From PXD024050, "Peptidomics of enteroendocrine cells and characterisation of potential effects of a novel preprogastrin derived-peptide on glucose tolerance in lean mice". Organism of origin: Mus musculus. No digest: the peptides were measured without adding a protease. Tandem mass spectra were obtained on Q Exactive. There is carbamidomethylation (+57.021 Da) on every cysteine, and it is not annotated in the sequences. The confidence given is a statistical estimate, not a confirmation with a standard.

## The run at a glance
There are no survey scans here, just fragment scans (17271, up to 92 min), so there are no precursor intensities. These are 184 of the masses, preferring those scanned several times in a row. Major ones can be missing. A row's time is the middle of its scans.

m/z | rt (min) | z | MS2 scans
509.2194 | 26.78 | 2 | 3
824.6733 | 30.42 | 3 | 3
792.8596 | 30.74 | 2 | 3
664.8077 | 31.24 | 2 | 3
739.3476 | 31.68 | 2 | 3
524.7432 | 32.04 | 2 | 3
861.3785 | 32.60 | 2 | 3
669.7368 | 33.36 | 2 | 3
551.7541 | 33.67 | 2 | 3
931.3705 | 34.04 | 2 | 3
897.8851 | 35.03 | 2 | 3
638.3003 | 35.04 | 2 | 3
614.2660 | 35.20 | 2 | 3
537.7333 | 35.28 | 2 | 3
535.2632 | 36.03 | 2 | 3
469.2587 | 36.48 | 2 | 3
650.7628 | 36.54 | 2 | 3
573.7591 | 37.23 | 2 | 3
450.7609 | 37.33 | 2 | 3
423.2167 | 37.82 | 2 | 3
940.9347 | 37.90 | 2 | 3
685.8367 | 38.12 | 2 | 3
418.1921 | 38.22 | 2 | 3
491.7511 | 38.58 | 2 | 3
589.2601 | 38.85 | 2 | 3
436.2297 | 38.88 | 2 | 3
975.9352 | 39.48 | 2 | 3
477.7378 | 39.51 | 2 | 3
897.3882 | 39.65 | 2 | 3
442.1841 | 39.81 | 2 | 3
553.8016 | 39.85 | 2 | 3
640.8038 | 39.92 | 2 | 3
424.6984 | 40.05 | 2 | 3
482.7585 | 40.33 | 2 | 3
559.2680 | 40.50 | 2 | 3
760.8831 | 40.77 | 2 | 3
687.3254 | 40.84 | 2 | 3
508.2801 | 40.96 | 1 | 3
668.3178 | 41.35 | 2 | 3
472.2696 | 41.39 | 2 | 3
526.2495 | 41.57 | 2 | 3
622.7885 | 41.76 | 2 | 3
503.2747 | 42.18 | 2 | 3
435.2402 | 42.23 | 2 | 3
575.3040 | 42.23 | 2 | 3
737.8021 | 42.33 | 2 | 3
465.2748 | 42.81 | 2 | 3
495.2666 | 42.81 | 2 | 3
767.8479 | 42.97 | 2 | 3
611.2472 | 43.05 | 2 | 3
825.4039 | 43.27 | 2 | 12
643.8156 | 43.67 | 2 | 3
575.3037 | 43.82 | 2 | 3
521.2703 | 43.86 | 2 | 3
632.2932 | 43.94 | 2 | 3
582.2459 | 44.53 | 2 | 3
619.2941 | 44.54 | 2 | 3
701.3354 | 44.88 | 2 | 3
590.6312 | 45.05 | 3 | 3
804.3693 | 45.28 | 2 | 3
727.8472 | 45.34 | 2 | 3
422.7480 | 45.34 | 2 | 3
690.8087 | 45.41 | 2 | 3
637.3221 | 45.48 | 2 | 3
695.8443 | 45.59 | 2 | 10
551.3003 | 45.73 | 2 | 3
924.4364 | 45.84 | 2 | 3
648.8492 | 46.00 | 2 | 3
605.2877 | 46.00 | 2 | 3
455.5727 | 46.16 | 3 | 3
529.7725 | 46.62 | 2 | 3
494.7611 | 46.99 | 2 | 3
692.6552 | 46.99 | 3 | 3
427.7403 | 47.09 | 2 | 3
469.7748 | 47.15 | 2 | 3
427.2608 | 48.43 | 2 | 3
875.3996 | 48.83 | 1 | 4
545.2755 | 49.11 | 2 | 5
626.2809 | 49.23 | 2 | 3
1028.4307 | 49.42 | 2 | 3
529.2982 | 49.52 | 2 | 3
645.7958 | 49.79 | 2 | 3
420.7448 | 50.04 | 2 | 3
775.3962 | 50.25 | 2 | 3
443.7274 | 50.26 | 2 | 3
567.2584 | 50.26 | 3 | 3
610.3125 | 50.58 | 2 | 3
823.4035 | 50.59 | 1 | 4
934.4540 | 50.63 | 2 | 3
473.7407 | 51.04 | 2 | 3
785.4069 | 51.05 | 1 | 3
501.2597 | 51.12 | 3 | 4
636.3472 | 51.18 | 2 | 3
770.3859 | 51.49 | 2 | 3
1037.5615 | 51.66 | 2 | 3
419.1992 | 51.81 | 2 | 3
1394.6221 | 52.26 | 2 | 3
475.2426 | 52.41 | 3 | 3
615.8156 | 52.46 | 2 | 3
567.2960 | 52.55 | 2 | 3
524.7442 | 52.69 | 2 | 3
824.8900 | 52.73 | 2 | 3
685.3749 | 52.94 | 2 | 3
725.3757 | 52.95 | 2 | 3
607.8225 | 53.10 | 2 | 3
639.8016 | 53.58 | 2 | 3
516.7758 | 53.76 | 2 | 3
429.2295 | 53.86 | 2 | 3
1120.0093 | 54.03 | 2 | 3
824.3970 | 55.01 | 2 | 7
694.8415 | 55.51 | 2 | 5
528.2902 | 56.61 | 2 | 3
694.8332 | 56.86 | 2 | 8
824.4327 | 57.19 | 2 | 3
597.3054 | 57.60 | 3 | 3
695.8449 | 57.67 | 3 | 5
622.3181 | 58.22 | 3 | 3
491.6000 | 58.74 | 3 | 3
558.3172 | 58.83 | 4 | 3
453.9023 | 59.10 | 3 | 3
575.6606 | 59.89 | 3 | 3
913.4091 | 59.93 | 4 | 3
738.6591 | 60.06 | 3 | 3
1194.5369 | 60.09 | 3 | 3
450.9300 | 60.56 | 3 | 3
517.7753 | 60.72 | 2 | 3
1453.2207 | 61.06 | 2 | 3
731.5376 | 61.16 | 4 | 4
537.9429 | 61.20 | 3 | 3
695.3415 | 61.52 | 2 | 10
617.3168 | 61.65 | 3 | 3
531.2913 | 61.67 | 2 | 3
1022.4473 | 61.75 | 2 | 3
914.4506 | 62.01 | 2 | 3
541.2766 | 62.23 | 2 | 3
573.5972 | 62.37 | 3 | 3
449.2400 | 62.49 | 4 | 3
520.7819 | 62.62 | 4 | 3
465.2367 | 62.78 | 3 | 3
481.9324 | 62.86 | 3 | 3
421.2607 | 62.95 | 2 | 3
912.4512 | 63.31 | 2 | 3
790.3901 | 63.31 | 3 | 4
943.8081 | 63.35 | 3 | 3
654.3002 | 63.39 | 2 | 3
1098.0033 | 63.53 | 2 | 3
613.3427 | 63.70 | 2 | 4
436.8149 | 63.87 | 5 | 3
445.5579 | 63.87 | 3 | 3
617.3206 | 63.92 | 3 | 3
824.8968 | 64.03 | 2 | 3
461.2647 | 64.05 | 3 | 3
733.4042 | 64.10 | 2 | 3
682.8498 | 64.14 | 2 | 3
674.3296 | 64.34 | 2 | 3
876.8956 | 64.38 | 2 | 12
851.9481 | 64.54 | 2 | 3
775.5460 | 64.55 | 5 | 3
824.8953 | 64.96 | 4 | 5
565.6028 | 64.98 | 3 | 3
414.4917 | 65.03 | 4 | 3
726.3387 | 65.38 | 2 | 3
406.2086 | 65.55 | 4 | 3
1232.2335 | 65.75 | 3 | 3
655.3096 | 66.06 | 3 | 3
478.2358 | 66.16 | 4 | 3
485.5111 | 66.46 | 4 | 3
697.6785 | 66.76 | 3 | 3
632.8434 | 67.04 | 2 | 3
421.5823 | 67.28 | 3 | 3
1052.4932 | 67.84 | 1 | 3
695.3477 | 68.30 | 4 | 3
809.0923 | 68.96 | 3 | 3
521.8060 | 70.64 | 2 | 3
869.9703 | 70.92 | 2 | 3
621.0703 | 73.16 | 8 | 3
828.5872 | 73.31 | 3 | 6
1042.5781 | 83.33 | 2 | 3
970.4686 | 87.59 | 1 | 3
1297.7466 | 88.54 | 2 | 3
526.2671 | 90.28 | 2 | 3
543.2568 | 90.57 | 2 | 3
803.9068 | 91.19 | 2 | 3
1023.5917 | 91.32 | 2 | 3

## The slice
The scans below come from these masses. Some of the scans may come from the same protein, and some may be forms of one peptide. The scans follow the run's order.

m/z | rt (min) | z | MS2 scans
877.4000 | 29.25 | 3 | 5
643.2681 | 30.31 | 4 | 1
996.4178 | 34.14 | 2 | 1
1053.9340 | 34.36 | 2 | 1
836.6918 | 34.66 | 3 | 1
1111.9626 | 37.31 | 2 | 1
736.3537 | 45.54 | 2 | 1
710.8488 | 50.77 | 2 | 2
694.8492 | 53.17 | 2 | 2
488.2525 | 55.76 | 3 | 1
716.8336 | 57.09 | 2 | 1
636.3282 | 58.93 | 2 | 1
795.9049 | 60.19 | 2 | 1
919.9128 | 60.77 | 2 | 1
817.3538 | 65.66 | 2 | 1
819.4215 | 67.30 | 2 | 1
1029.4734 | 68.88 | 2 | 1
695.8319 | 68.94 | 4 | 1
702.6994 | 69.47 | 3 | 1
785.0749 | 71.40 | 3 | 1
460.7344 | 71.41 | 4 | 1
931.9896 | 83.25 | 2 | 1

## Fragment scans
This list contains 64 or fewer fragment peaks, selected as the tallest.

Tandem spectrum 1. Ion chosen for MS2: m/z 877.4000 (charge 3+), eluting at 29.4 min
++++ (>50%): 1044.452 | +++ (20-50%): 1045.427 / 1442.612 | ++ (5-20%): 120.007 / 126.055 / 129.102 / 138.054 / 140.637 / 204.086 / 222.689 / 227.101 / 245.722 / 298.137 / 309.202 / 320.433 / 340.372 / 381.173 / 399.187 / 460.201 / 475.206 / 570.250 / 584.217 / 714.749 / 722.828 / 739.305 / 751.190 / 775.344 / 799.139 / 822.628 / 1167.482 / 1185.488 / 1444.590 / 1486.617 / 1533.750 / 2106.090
Marked peaks: none made
Match: not identified

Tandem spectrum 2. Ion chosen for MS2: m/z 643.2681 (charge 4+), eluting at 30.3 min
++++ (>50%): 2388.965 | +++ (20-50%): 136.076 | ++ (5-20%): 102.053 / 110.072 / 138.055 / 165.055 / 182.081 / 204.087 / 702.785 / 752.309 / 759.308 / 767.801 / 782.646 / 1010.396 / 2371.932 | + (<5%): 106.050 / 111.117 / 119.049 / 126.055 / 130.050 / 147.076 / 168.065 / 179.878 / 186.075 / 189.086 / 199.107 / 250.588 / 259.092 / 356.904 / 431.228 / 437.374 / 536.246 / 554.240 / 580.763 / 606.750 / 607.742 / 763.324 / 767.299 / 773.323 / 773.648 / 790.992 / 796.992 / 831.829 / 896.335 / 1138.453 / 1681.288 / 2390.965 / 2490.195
Marked peaks: y1 = 182.081 | b4 = 536.246 | b6 = 752.309 | b8 = 1010.396 | b9 = 1138.453 | b11^2 = 702.785 | b12^2 = 767.299 | b13^2 = 831.829 | b14^2 = 896.335 | b19 = 2388.965 | b19^3 = 796.992 | b19-NH3 = 2371.932 | a2 = 189.086 | internal PT = 199.107 | internal EE = 259.092 | imm E = 102.053 | imm H = 110.072 | imm Y = 136.076
Match: SERYSEEEQHEEEEERPTNY - 0.90
From: Adenomatous polyposis coli protein (Apc, Q61315)

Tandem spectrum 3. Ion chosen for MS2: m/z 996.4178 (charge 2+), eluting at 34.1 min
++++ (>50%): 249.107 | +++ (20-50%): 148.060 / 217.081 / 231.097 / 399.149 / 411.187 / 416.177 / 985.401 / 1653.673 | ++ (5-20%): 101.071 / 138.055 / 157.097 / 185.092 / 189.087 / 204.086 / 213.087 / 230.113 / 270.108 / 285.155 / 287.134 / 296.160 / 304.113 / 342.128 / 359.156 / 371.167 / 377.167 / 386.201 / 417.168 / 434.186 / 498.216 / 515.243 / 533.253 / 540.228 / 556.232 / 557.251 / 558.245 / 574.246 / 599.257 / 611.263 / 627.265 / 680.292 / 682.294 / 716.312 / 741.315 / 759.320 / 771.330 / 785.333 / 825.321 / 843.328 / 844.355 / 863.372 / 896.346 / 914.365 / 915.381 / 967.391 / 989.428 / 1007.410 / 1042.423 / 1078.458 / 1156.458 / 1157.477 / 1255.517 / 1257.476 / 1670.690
Marked peaks: y1 = 148.060 | y2 = 249.107 | y3 = 377.167 | y4 = 434.186 | y5 = 533.253 | y9 = 863.372 | y11 = 1007.410 | y12 = 1078.458 | b2 = 217.081 | b3 = 304.113 | b5 = 498.216 | b6 = 599.257 | b8 = 843.328 | b9 = 914.365 | b10 = 985.401 | b11 = 1042.423 | y2-H2O = 231.097 | y3-H2O = 359.156 | y4-H2O = 416.177 | y4-NH3 = 417.168 | y5-H2O = 515.243 | y11-H2O = 989.428 | y18-H2O = 1670.690 | b8-H2O = 825.321 | b9-H2O = 896.346 | b10-H2O = 967.391 | a2 = 189.087 | internal VG = 157.097 | internal SP = 185.092 | internal QT = 230.113 | internal VGQ = 285.155 | internal GQT = 287.134 | internal PPT = 296.160 | internal VGQT = 386.201 | internal ESPP = 411.187 | internal PPTDE = 540.228 | internal PPTDEA = 611.263 | imm Q = 101.071
Match: SESPPTDEAAGSGGSEVGQTE - 0.99
From: Eukaryotic translation initiation factor 3 subunit B (Eif3b, Q8JZQ9)

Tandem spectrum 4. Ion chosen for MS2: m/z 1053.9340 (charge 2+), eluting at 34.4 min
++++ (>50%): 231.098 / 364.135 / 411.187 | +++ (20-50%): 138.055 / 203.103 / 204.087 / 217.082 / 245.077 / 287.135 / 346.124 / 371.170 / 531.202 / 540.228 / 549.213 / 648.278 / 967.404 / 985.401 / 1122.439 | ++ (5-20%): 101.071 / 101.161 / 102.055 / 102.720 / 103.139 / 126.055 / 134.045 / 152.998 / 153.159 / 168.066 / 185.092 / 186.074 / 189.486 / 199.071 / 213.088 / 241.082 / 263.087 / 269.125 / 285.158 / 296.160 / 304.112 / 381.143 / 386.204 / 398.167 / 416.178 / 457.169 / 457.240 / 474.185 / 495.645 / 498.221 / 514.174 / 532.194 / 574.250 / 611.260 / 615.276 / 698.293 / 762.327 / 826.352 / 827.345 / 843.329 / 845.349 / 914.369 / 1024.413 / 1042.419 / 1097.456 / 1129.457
Compared with scan 3, this peptide measures about 115.03 Da heavier. The peaks in common include that scan's b2, b3, b5, b8, b9, b10 and b11. Shifted by that mass: scan 3's y1 to 263.087 (y2 here), y2 to 364.135 (y3 here), y4 to 549.213 (y5 here), y5 to 648.278 (y6 here), y11 to 1122.439 (y12 here).
Marked peaks: y1 = 134.045 | y2 = 263.087 | y3 = 364.135 | y5 = 549.213 | y6 = 648.278 | y12 = 1122.439 | b2 = 217.082 | b3 = 304.112 | b5 = 498.221 | b8 = 843.329 | b9 = 914.369 | b10 = 985.401 | b11 = 1042.419 | b12 = 1129.457 | y2-H2O = 245.077 | y3-H2O = 346.124 | y4-H2O = 474.185 | y5-H2O = 531.202 | y5-NH3 = 532.194 | b2-H2O = 199.071 | b10-H2O = 967.404 | b11-H2O = 1024.413 | internal SP = 185.092 | internal TE-CO = 203.103 | internal TE-H2O = 213.088 | internal TE = 231.098 | internal GQT-H2O = 269.125 | internal GQT = 287.135 | internal PPT = 296.160 | internal VGQT = 386.204 | internal ESPP = 411.187 | internal GQTE = 416.178 | internal PPTDE = 540.228 | internal PPTDEA = 611.260 | imm Q = 101.071 | imm E = 102.055
Match: SESPPTDEAAGSGGSEVGQTED - 0.99
From: Eukaryotic translation initiation factor 3 subunit B (Eif3b, Q8JZQ9)

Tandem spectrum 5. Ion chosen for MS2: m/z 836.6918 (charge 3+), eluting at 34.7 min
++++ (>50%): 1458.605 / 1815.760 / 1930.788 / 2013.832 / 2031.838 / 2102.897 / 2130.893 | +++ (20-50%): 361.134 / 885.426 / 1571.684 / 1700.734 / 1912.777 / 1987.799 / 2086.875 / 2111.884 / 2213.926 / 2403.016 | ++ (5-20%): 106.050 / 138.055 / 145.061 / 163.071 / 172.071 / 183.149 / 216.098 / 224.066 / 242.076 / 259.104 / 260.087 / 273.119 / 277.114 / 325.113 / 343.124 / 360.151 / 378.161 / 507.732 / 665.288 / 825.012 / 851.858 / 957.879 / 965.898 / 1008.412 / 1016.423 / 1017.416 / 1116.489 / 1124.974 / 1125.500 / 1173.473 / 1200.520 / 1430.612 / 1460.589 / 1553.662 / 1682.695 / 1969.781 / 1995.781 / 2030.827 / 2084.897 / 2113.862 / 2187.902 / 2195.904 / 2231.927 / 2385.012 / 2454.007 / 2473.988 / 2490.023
Marked peaks: y1 = 106.050 | y2 = 163.071 | y3 = 277.114 | y4 = 378.161 | b8 = 885.426 | b9^2 = 507.732 | b11 = 1200.520 | b12^2 = 665.288 | b13 = 1458.605 | b14 = 1571.684 | b15 = 1700.734 | b16 = 1815.760 | b17 = 1930.788 | b17^2 = 965.898 | b18 = 2031.838 | b18^2 = 1016.423 | b19 = 2130.893 | b20 = 2231.927 | b20^2 = 1116.489 | b22 = 2403.016 | y2-H2O = 145.061 | y3-H2O = 259.104 | y3-NH3 = 260.087 | y4-H2O = 360.151 | y4-NH3 = 361.134 | b17-H2O = 1912.777 | b18-H2O = 2013.832 | b19-NH3 = 2113.862 | b20-H2O = 2213.926 | b22-H2O = 2385.012 | a13 = 1430.612 | a19 = 2102.897 | internal NG = 172.071 | internal TN = 216.098 | internal TNG = 273.119
Match: ERRSGPSDEGEEEIEDDTVTNGS - 0.99
From: U2 small nuclear ribonucleoprotein A' (Snrpa1, P57784)

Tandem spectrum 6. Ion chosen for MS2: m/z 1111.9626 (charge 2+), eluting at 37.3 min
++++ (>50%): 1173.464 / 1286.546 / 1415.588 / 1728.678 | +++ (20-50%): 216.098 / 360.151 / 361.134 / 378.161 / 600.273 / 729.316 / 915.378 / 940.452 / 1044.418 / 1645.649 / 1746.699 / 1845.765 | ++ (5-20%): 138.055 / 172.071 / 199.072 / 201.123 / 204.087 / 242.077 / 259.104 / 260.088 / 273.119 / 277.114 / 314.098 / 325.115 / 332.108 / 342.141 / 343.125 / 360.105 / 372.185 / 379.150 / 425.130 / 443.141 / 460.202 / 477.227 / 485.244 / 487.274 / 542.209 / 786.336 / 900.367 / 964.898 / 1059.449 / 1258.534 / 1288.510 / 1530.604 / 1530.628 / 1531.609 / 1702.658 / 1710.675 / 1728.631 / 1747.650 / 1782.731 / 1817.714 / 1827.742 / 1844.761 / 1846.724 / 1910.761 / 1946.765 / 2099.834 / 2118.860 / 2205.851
Compared with scan 5, this peptide measures about 285.14 Da lighter. Recurring here: scan 5's y3 and y4. Moved by the same mass: that scan's b8 to 600.273 (b6 here), b11 to 915.378 (b9 here), b13 to 1173.464 (b11 here), b14 to 1286.546 (b12 here), b15 to 1415.588 (b13 here).
Marked peaks: y3 = 277.114 | y4 = 378.161 | y5 = 477.227 | b5 = 485.244 | b6 = 600.273 | b7 = 729.316 | b8 = 786.336 | b9 = 915.378 | b10 = 1044.418 | b11 = 1173.464 | b12 = 1286.546 | b13 = 1415.588 | b14 = 1530.628 | b15 = 1645.649 | b16 = 1746.699 | b17 = 1845.765 | b20^2 = 1059.449 | y3-H2O = 259.104 | y3-NH3 = 260.088 | y4-H2O = 360.151 | y4-NH3 = 361.134 | y5-NH3 = 460.202 | b16-H2O = 1728.678 | b17-H2O = 1827.742 | b18-H2O^2 = 964.898 | internal NG = 172.071 | internal TV = 201.123 | internal TN = 216.098 | internal TNG = 273.119 | internal SDE-H2O = 314.098 | internal SDE = 332.108 | internal EDD = 360.105 | internal VTNG = 372.185
Match: RSGPSDEGEEEIEDDTVTNGS - 0.99
From: U2 small nuclear ribonucleoprotein A' (Snrpa1, P57784)

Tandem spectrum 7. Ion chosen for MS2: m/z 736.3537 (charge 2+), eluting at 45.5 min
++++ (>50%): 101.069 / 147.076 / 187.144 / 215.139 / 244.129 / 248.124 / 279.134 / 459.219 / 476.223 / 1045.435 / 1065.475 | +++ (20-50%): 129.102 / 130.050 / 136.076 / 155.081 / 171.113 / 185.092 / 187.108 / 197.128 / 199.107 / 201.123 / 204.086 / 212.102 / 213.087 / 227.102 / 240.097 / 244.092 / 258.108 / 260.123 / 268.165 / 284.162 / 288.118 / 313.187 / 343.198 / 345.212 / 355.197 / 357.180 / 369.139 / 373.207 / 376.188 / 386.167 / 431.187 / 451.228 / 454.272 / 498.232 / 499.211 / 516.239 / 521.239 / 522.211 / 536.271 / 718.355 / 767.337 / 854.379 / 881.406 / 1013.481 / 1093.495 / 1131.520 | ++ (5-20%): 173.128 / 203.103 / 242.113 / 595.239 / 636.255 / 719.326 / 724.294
Marked peaks: y1 = 147.076 | y2 = 248.124 | y4 = 459.219 | y5 = 516.239 | b2 = 215.139 | b3 = 343.198 | b9 = 1013.481 | y1-NH3 = 130.050 | y5-H2O = 498.232 | y5-NH3 = 499.211 | b2-H2O = 197.128 | a2 = 187.144 | internal QEQ = 386.167 | imm Q = 101.069
Match: TLQEQLENGPNTQ - 0.99
From: Ribosome-binding protein 1 (Rrbp1, Q99PL5)

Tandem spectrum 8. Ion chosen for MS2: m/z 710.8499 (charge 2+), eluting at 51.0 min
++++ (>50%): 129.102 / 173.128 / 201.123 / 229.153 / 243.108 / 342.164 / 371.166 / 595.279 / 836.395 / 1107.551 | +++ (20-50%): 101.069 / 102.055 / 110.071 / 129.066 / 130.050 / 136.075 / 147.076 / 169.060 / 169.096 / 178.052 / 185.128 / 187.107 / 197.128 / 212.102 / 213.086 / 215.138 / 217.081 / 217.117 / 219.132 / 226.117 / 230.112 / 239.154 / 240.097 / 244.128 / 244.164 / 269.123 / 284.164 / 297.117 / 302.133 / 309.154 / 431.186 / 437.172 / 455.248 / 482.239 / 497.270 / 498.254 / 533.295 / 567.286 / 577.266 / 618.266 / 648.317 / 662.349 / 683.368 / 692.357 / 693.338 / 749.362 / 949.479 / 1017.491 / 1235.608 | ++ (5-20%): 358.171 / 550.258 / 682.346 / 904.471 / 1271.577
Marked peaks: y2 = 219.132 | y5 = 533.295 | y6 = 648.317 | y7 = 749.362 | y8 = 836.395 | y9 = 949.479 | y11 = 1107.551 | y13 = 1235.608 | b3 = 243.108 | b5 = 371.166 | y2-H2O = 201.123 | b2-NH3 = 169.060 | b4-NH3 = 297.117 | b7-H2O = 567.286 | b14-H2O = 1271.577 | internal AGT-H2O = 212.102 | internal AGT = 230.112 | imm Q = 101.069 | imm E = 102.055
Match: GQGAGTLSTDKGESL - 0.99
From: Cysteine and glycine-rich protein 1 (Csrp1, P97315)

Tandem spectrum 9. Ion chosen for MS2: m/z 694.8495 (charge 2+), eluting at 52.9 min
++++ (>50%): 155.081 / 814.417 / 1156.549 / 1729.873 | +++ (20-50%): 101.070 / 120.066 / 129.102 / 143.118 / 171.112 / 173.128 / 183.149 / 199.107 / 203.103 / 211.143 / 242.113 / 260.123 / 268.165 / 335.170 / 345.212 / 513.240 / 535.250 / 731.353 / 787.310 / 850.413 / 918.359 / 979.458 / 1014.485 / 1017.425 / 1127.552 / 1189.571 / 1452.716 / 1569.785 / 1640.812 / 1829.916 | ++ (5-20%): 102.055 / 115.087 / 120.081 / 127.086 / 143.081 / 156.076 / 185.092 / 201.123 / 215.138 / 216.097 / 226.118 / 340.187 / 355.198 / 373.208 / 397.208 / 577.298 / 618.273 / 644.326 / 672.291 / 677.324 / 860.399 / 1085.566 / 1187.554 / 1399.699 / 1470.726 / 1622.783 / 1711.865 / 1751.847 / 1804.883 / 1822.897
Marked peaks: y1 = 120.066 | y8 = 850.413 | y9 = 979.458 | b2 = 143.081 | b12 = 1156.549 | y1-H2O = 102.055 | y2-H2O = 215.138 | a2 = 115.087
Match: AAGPLESSGKEEIT - 0.90
From: Ribosome-binding protein 1 (Rrbp1, Q99PL5)
Another precursor seems to contribute: TTGIVMDSGDGVTH (2+, m/z 695.32): y1 = 156.076 | b2 = 203.103 | b3 = 260.123 | b4 = 373.208 | y7 = 672.291 | y9 = 918.359 | y10 = 1017.425

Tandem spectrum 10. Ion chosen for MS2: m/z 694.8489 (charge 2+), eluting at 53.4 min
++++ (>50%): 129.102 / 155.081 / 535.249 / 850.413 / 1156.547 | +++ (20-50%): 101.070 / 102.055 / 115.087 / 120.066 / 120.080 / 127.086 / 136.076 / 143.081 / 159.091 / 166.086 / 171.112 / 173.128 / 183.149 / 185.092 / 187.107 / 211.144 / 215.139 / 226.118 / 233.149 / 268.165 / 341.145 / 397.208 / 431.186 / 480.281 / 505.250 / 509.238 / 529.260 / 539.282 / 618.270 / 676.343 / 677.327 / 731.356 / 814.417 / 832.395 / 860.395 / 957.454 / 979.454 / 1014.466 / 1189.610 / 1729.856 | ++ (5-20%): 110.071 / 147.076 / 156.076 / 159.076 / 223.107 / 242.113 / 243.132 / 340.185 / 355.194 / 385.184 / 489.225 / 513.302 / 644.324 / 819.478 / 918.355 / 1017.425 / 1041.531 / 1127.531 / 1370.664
Same precursor as scan 9. Shared peaks include scan 9's b2, b12, y1, y8 and y9.
Marked peaks: y1 = 120.066 | y2 = 233.149 | y6 = 676.343 | y8 = 850.413 | y9 = 979.454 | b2 = 143.081 | b6 = 539.282 | b12 = 1156.547 | y1-H2O = 102.055 | y2-H2O = 215.139 | y8-H2O = 832.395 | b11-H2O^2 = 505.250 | a2 = 115.087 | internal AGP = 226.118 | internal GPL = 268.165 | internal PLE = 340.185 | internal GPLE = 397.208
Match: AAGPLESSGKEEIT - 0.99
From: Ribosome-binding protein 1 (Rrbp1, Q99PL5)

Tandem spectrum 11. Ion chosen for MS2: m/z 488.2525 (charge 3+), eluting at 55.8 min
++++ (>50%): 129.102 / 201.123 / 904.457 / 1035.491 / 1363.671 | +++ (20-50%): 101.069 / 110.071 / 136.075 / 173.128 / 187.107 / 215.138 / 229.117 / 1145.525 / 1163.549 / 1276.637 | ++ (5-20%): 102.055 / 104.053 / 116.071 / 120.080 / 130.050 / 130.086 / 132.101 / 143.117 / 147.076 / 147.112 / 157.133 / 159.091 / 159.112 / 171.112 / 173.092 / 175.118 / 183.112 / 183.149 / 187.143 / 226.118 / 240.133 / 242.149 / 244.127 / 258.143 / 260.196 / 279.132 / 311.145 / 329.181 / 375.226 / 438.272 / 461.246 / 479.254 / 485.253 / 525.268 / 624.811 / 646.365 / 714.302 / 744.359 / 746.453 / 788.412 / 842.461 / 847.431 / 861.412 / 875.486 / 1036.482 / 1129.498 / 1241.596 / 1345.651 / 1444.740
Marked peaks: y1 = 175.118 | y4 = 461.246 | y6 = 646.365 | y8 = 847.431 | y9 = 904.457 | y10 = 1035.491 | y11 = 1163.549 | y12 = 1276.637 | y13 = 1363.671 | b2 = 187.107 | y13-H2O = 1345.651 | a2 = 159.112 | internal SLQ = 329.181 | imm Q = 101.069 | imm M = 104.053
Match: VSLQMGSNKGASQR - 0.99
From: Calponin-1 (Cnn1, Q08091)

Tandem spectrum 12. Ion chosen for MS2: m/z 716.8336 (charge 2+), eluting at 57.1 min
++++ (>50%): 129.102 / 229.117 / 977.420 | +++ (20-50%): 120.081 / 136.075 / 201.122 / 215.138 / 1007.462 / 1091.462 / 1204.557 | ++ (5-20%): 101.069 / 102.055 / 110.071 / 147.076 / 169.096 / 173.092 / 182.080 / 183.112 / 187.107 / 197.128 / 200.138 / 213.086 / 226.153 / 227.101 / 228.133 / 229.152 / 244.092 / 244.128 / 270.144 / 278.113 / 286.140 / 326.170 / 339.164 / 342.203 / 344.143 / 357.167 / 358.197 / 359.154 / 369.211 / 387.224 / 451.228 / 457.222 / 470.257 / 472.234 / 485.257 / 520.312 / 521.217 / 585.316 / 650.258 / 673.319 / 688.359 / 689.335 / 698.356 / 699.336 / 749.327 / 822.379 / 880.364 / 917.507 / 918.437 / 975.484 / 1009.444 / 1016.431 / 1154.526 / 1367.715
Marked peaks: y5 = 521.217 | y6 = 650.258 | y7 = 749.327 | y8 = 880.364 | y9 = 977.420 | y10 = 1091.462 | y11 = 1204.557 | b2 = 229.117 | b3 = 342.203 | y1-H2O = 129.102 | y2-NH3 = 187.107 | a2 = 201.122 | internal VED = 344.143 | imm E = 102.055
Match: VEINPMVEDSDGK - 0.99
From: Succinate--CoA ligase [ADP-forming] subunit beta, mitochondrial (Sucla2, Q9Z2I9)

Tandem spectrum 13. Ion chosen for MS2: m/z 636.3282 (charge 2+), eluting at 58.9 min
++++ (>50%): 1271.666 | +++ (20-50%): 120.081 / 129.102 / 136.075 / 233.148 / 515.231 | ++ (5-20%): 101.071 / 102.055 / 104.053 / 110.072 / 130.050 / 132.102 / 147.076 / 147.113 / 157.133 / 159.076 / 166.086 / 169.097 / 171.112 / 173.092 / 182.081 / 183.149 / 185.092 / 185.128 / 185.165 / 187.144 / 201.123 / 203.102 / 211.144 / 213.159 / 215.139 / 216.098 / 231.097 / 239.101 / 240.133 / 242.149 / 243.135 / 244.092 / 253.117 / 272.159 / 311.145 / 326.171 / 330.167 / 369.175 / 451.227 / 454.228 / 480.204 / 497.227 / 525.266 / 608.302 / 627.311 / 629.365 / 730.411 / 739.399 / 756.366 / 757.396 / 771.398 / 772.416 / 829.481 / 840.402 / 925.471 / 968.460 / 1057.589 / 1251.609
Marked peaks: y1 = 132.102 | y2 = 233.148 | y7 = 757.396 | b2 = 171.112 | b3 = 272.159 | b8 = 840.402 | b9 = 968.460 | y2-H2O = 215.139 | y7-H2O = 739.399 | b4-H2O = 369.175 | b5-H2O = 497.227 | p-H2O^2 = 627.311 | imm Q = 101.071
Match: LGTDQPLDQATI - 0.99
From: Calponin-1 (Cnn1, Q08091)

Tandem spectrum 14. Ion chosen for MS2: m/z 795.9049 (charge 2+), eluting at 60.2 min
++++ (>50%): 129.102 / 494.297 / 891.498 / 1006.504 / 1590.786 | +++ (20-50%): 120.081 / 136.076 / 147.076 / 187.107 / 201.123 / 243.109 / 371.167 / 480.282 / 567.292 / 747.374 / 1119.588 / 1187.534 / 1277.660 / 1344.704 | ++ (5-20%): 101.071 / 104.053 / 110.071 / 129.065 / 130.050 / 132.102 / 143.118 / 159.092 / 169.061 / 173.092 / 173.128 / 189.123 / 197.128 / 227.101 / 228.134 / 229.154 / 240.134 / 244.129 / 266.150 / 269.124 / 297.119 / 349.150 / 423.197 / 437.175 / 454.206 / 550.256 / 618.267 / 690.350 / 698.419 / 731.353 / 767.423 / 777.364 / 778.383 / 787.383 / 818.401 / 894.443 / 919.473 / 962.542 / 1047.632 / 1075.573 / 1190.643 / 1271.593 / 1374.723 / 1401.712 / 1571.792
Relative to scan 8, the neutral mass is about 170.11 Da heavier. Recurring here: that scan's b3 and b5. Moved by the same mass: scan 8's y7 to 919.473 (y9 here), y8 to 1006.504 (y10 here), y9 to 1119.588 (y11 here), y11 to 1277.660 (y13 here).
Marked peaks: y1 = 132.102 | y2 = 189.123 | y9 = 919.473 | y10 = 1006.504 | y11 = 1119.588 | y13 = 1277.660 | b3 = 243.109 | b5 = 371.167 | b2-NH3 = 169.061 | b4-NH3 = 297.119 | b6-H2O = 454.206 | b7-H2O = 567.292 | b14-H2O = 1271.593 | p-NH3^2 = 787.383 | p = 1590.786 | imm Q = 101.071
Match: GQGAGTLSTDKGESLGI - 0.99
From: Cysteine and glycine-rich protein 1 (Csrp1, P97315)

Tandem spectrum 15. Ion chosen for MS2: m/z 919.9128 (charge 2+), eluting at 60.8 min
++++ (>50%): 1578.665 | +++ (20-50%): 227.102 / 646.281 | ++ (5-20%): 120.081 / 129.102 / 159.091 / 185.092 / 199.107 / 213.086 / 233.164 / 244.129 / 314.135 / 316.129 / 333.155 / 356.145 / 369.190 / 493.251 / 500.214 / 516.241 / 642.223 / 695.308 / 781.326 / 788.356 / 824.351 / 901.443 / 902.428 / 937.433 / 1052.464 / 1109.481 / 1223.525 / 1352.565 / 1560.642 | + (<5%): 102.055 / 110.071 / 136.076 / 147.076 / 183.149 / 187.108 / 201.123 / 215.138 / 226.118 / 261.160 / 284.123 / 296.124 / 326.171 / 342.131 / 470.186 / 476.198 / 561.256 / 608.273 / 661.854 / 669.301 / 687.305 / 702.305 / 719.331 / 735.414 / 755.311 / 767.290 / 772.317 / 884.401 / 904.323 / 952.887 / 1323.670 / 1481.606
Marked peaks: y4 = 493.251 | y5 = 608.273 | y6 = 695.308 | y7 = 824.351 | y8 = 937.433 | y9 = 1052.464 | y10 = 1109.481 | y11 = 1223.525 | y12 = 1352.565 | y13 = 1481.606 | y14 = 1578.665 | b2 = 261.160 | y14-H2O = 1560.642 | y14-NH3^2 = 781.326 | a2 = 233.164 | internal PE-CO = 199.107 | internal PE = 227.102 | internal PEE = 356.145 | internal PEEN = 470.186 | imm E = 102.055 | imm F = 120.081
Match: FIPEENGDLESDNFGR - 0.99
From: Interleukin-18 (Il18, P70380)

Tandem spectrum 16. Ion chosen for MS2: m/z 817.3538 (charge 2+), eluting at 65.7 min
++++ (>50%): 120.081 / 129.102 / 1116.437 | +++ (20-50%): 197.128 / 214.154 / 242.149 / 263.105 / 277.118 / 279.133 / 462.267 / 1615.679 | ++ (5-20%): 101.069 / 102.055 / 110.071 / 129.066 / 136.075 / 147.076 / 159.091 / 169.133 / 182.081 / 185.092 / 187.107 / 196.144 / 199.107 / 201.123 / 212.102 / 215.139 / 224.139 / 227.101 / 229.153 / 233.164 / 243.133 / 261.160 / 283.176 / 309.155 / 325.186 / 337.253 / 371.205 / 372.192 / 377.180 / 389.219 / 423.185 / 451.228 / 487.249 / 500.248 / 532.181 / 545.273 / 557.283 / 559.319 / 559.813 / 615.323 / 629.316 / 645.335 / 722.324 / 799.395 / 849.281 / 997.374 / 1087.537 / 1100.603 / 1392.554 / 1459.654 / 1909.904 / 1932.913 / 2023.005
Marked peaks: y4 = 532.181 | y7 = 849.281 | y10 = 1116.437 | y12 = 1392.554 | b2 = 242.149 | b3 = 389.219 | b5 = 615.323 | y1-H2O = 102.055 | b2-H2O = 224.139 | b3-H2O = 371.205 | b3-NH3 = 372.192 | b4-H2O = 500.248 | a2 = 214.154 | internal PGLG = 325.186 | imm H = 110.071 | imm F = 120.081
Match: QIFEPGLGMEHCDT - 0.90
From: Calponin-1 (Cnn1, Q08091)

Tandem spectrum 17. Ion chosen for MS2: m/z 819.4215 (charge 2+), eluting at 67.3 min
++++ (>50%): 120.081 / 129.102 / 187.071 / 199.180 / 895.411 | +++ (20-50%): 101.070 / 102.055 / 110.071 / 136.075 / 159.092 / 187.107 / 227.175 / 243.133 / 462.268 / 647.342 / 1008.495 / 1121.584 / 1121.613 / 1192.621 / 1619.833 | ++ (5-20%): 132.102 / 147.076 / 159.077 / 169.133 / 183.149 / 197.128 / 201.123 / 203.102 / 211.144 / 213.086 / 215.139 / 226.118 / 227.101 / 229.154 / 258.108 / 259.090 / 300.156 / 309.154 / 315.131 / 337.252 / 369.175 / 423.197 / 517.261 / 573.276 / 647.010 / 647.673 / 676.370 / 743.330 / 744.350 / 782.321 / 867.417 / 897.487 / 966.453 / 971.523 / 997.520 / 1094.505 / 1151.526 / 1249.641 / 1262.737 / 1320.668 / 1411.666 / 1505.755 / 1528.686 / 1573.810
Marked peaks: y1 = 132.102 | y6 = 517.261 | y14 = 1411.666 | b2 = 227.175 | b8 = 895.411 | b9 = 1008.495 | b10 = 1121.584 | b11 = 1192.621 | b12 = 1249.641 | b13 = 1320.668 | y2-H2O = 243.133 | y3-H2O = 300.156 | a2 = 199.180 | a8 = 867.417 | internal AGE = 258.108 | internal GAGE = 315.131 | imm E = 102.055 | imm H = 110.071
Match: IIEESGEHIIAGAGEL - 0.98
From: Elongation factor 2 (Eef2, P58252)

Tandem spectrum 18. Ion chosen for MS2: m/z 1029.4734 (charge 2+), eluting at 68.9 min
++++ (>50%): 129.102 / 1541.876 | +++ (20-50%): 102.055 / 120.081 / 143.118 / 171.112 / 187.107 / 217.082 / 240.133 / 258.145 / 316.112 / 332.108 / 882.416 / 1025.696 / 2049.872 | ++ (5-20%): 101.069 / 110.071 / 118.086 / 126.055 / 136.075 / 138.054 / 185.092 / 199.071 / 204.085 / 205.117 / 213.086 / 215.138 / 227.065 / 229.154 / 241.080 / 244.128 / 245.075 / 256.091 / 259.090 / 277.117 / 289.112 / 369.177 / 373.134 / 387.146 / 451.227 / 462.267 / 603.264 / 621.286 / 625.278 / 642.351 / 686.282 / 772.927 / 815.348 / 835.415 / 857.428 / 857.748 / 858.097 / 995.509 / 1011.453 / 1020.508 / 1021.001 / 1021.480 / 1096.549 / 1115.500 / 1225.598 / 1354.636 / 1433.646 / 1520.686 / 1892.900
Marked peaks: y1 = 118.086 | y2 = 205.117 | y6 = 625.278 | y8 = 882.416 | y9 = 995.509 | y10 = 1096.549 | y11 = 1225.598 | y12 = 1354.636 | b2 = 171.112 | b3 = 258.145 | b6 = 603.264 | b13 = 1433.646 | b14 = 1520.686 | y2-H2O = 187.107 | y3-H2O = 244.128 | b3-H2O = 240.133 | b4-H2O = 369.177 | b8-H2O = 815.348 | a2 = 143.118 | internal SED = 332.108 | imm E = 102.055 | imm F = 120.081
Match: GLSEDTTEETLKESFEGSV - 0.99
From: Nucleolin (Ncl, P09405)

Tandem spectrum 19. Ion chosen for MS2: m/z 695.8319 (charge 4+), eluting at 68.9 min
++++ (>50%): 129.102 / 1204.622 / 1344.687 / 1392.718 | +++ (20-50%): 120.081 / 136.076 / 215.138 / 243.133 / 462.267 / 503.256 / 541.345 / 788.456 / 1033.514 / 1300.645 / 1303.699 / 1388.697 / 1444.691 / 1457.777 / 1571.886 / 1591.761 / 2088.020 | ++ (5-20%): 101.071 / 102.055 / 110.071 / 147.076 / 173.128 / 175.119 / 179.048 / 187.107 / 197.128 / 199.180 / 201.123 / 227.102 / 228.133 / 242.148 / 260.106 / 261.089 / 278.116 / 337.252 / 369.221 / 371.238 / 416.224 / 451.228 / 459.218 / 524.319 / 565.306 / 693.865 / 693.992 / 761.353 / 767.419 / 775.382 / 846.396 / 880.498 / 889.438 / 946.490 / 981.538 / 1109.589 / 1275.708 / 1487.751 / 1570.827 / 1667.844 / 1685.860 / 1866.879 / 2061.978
Marked peaks: none made
Match: unassigned

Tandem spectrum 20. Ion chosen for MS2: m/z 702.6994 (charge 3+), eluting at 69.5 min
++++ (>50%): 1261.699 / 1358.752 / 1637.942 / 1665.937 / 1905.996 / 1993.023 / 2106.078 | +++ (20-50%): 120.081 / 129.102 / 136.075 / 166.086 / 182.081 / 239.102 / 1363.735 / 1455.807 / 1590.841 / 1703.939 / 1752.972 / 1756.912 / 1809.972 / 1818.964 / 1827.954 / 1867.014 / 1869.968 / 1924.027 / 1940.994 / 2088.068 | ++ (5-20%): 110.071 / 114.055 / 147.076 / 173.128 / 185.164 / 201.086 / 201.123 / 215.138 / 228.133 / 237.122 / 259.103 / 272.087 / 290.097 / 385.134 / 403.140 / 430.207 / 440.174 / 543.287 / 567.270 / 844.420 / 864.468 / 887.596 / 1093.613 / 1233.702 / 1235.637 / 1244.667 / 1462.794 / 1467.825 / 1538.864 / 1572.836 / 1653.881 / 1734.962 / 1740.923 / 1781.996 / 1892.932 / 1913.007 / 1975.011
Marked peaks: y1 = 166.086 | y2 = 237.122 | y8 = 864.468 | y11 = 1235.637 | y12 = 1363.735 | y13 = 1462.794 | y14 = 1590.841 | y15 = 1703.939 | y16 = 1818.964 | y17 = 1905.996 | y18 = 1993.023 | b1 = 114.055 | b2 = 201.086 | b4 = 403.140 | b17 = 1869.968 | b18 = 1940.994 | y14-H2O = 1572.836 | y18-H2O = 1975.011 | b4-H2O = 385.134 | a18 = 1913.007 | p = 2106.078 | internal SSD-H2O = 272.087 | internal SSD = 290.097 | imm F = 120.081
Match: [Acetyl]-ASSDIQVKELEKRASGQAF - 0.99
From: Stathmin (Stmn1, P54227)

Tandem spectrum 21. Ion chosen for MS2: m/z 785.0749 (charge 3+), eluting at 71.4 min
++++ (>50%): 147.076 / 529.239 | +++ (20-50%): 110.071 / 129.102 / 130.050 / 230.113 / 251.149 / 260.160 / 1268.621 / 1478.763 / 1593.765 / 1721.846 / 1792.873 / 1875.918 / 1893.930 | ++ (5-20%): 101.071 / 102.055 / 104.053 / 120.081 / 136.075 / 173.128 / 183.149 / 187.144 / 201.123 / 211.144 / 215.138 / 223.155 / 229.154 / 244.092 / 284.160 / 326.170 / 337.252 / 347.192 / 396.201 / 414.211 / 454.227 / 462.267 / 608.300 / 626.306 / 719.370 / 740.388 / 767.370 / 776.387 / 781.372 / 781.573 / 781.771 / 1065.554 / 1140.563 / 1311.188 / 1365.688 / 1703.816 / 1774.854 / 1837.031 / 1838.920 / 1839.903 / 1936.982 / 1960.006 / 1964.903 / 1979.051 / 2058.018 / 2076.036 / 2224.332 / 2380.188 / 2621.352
Marked peaks: y1 = 147.076 | y2 = 260.160 | y3 = 347.192 | b2 = 251.149 | b3 = 414.211 | b4 = 529.239 | b10 = 1140.563 | b11 = 1268.621 | b12 = 1365.688 | b13 = 1478.763 | b15 = 1721.846 | b16 = 1792.873 | b17 = 1893.930 | y1-NH3 = 130.050 | b3-H2O = 396.201 | b11-NH3^2 = 626.306 | b15-H2O = 1703.816 | b16-H2O = 1774.854 | b17-H2O = 1875.918 | b19-H2O = 2076.036 | a2 = 223.155 | internal IS-CO = 173.128 | internal PL-CO = 183.149 | internal TI-CO = 187.144 | internal IS = 201.123 | internal PL = 211.144 | internal TI = 215.138 | internal DQ = 244.092 | internal PLD = 326.170 | internal DQPL = 454.227 | imm Q = 101.071 | imm H = 110.071 | imm Y = 136.075
Match: HLYDPKLGTDQPLDQATISLQ - 0.99
From: Calponin-1 (Cnn1, Q08091)

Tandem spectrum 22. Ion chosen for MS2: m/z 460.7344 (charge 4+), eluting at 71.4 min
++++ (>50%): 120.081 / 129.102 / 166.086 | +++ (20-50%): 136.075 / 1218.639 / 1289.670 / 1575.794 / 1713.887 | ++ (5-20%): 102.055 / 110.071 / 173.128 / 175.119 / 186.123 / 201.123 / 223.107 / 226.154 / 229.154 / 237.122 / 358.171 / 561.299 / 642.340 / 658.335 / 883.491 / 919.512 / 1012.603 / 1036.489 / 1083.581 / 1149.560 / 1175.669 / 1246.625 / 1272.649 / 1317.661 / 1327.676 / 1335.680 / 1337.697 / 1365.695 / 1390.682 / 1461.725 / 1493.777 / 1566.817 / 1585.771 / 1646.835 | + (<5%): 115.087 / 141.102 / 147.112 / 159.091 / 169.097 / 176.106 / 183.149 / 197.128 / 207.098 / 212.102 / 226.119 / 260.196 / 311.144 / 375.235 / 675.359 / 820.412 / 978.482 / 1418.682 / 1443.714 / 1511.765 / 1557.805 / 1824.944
Marked peaks: y1 = 166.086 | b2 = 186.123 | b7 = 820.412 | b10 = 1149.560 | b11 = 1246.625 | b13 = 1390.682 | b2-NH3 = 169.097 | b12-H2O^2 = 658.335 | imm E = 102.055 | imm F = 120.081
Match: KGM[Oxidation]RFSPLSEPSGQRF - 0.25
From: Laidx (Gm61593, A0A6B9UF22), if the peptide is right

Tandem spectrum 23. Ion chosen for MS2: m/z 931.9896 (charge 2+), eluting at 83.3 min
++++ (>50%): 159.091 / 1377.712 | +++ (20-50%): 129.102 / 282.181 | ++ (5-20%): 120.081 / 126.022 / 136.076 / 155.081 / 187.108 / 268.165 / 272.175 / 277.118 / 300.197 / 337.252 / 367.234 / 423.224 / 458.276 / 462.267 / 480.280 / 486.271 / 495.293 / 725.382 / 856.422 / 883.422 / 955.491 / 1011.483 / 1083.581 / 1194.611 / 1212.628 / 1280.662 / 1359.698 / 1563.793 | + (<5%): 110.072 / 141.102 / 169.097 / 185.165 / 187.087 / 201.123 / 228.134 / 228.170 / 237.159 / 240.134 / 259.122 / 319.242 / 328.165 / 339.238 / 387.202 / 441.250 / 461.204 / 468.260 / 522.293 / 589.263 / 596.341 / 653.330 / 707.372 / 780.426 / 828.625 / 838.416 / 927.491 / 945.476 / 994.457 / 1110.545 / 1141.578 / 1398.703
Marked peaks: y3 = 423.224 | y4 = 522.293 | y5 = 653.330 | y7 = 883.422 | y8 = 1011.483 | y9 = 1110.545 | y11 = 1280.662 | y12 = 1377.712 | y13 = 1563.793 | b2 = 187.108 | b3 = 300.197 | b4 = 486.271 | y2-H2O = 277.118 | y8-NH3 = 994.457 | y12-H2O = 1359.698 | b2-H2O = 169.097 | b3-H2O = 282.181 | b4-H2O = 468.260 | a4 = 458.276 | internal PG = 155.081 | internal SL = 201.123 | internal VQ = 228.134 | internal VK = 228.170 | internal PGL = 268.165 | internal PGLV = 367.234 | internal SLW = 387.202 | internal TEMV = 461.204 | internal PGLVQ = 495.293 | internal PGLVQT = 596.341 | imm F = 120.081 | imm W = 159.091
Match: VSLWPGLVQTEMVKEF - 0.99
From: Dehydrogenase/reductase SDR family member 1 (Dhrs1, Q99L04)

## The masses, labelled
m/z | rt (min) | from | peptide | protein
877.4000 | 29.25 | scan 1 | not assigned | -
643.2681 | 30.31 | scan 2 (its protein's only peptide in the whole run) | SERYSEEEQHEEEEERPTNY | Apc (rests on one peptide)
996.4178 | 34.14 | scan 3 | SESPPTDEAAGSGGSEVGQTE | Eif3b
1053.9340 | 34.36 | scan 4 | SESPPTDEAAGSGGSEVGQTED | Eif3b
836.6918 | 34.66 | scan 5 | ERRSGPSDEGEEEIEDDTVTNGS | Snrpa1
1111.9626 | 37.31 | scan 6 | RSGPSDEGEEEIEDDTVTNGS | Snrpa1
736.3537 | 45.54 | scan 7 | TLQEQLENGPNTQ | Rrbp1
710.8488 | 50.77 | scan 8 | GQGAGTLSTDKGESL | Csrp1
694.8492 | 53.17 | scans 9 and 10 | AAGPLESSGKEEIT | Rrbp1
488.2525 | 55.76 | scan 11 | VSLQMGSNKGASQR | Cnn1
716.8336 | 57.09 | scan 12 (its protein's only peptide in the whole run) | VEINPMVEDSDGK | Sucla2 (rests on one peptide)
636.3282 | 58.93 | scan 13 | LGTDQPLDQATI | Cnn1
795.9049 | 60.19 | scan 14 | GQGAGTLSTDKGESLGI | Csrp1
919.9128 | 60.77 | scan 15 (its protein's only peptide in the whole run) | FIPEENGDLESDNFGR | Il18 (rests on one peptide)
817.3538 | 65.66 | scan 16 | QIFEPGLGMEHCDT | Cnn1
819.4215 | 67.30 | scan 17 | IIEESGEHIIAGAGEL | Eef2
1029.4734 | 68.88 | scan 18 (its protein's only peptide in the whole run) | GLSEDTTEETLKESFEGSV | Ncl (rests on one peptide)
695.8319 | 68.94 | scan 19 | not assigned | -
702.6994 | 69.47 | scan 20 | [Acetyl]-ASSDIQVKELEKRASGQAF | Stmn1
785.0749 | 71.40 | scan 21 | HLYDPKLGTDQPLDQATISLQ | Cnn1
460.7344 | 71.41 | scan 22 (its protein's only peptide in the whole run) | KGM[Oxidation]RFSPLSEPSGQRF (only a guess) | Laidx (A0A6B9UF22), if the peptide is right (rests on one peptide)
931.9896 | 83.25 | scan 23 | VSLWPGLVQTEMVKEF | Dhrs1

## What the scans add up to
- Scans 3 and 4: 2 peptides of Eukaryotic translation initiation factor 3 subunit B (Eif3b, Q8JZQ9). These scans cover residues 26-47 of its 803 residues.
- Scans 5 and 6: 2 peptides of U2 small nuclear ribonucleoprotein A' (Snrpa1, P57784). These scans cover residues 233-255 of its 255 residues.
- Scans 7, 9 and 10: 2 peptides of Ribosome-binding protein 1 (Rrbp1, Q99PL5). These scans cover residues 985-997 and 1529-1542 of its 1605 residues.
- Scans 8 and 14: 2 peptides of Cysteine and glycine-rich protein 1 (Csrp1, P97315). These scans cover residues 74-90 of its 193 residues.
- Scans 11, 13, 16 and 21: 4 peptides of Calponin-1 (Cnn1, Q08091). These scans cover residues 187-207, 227-240 and 243-256 of its 297 residues.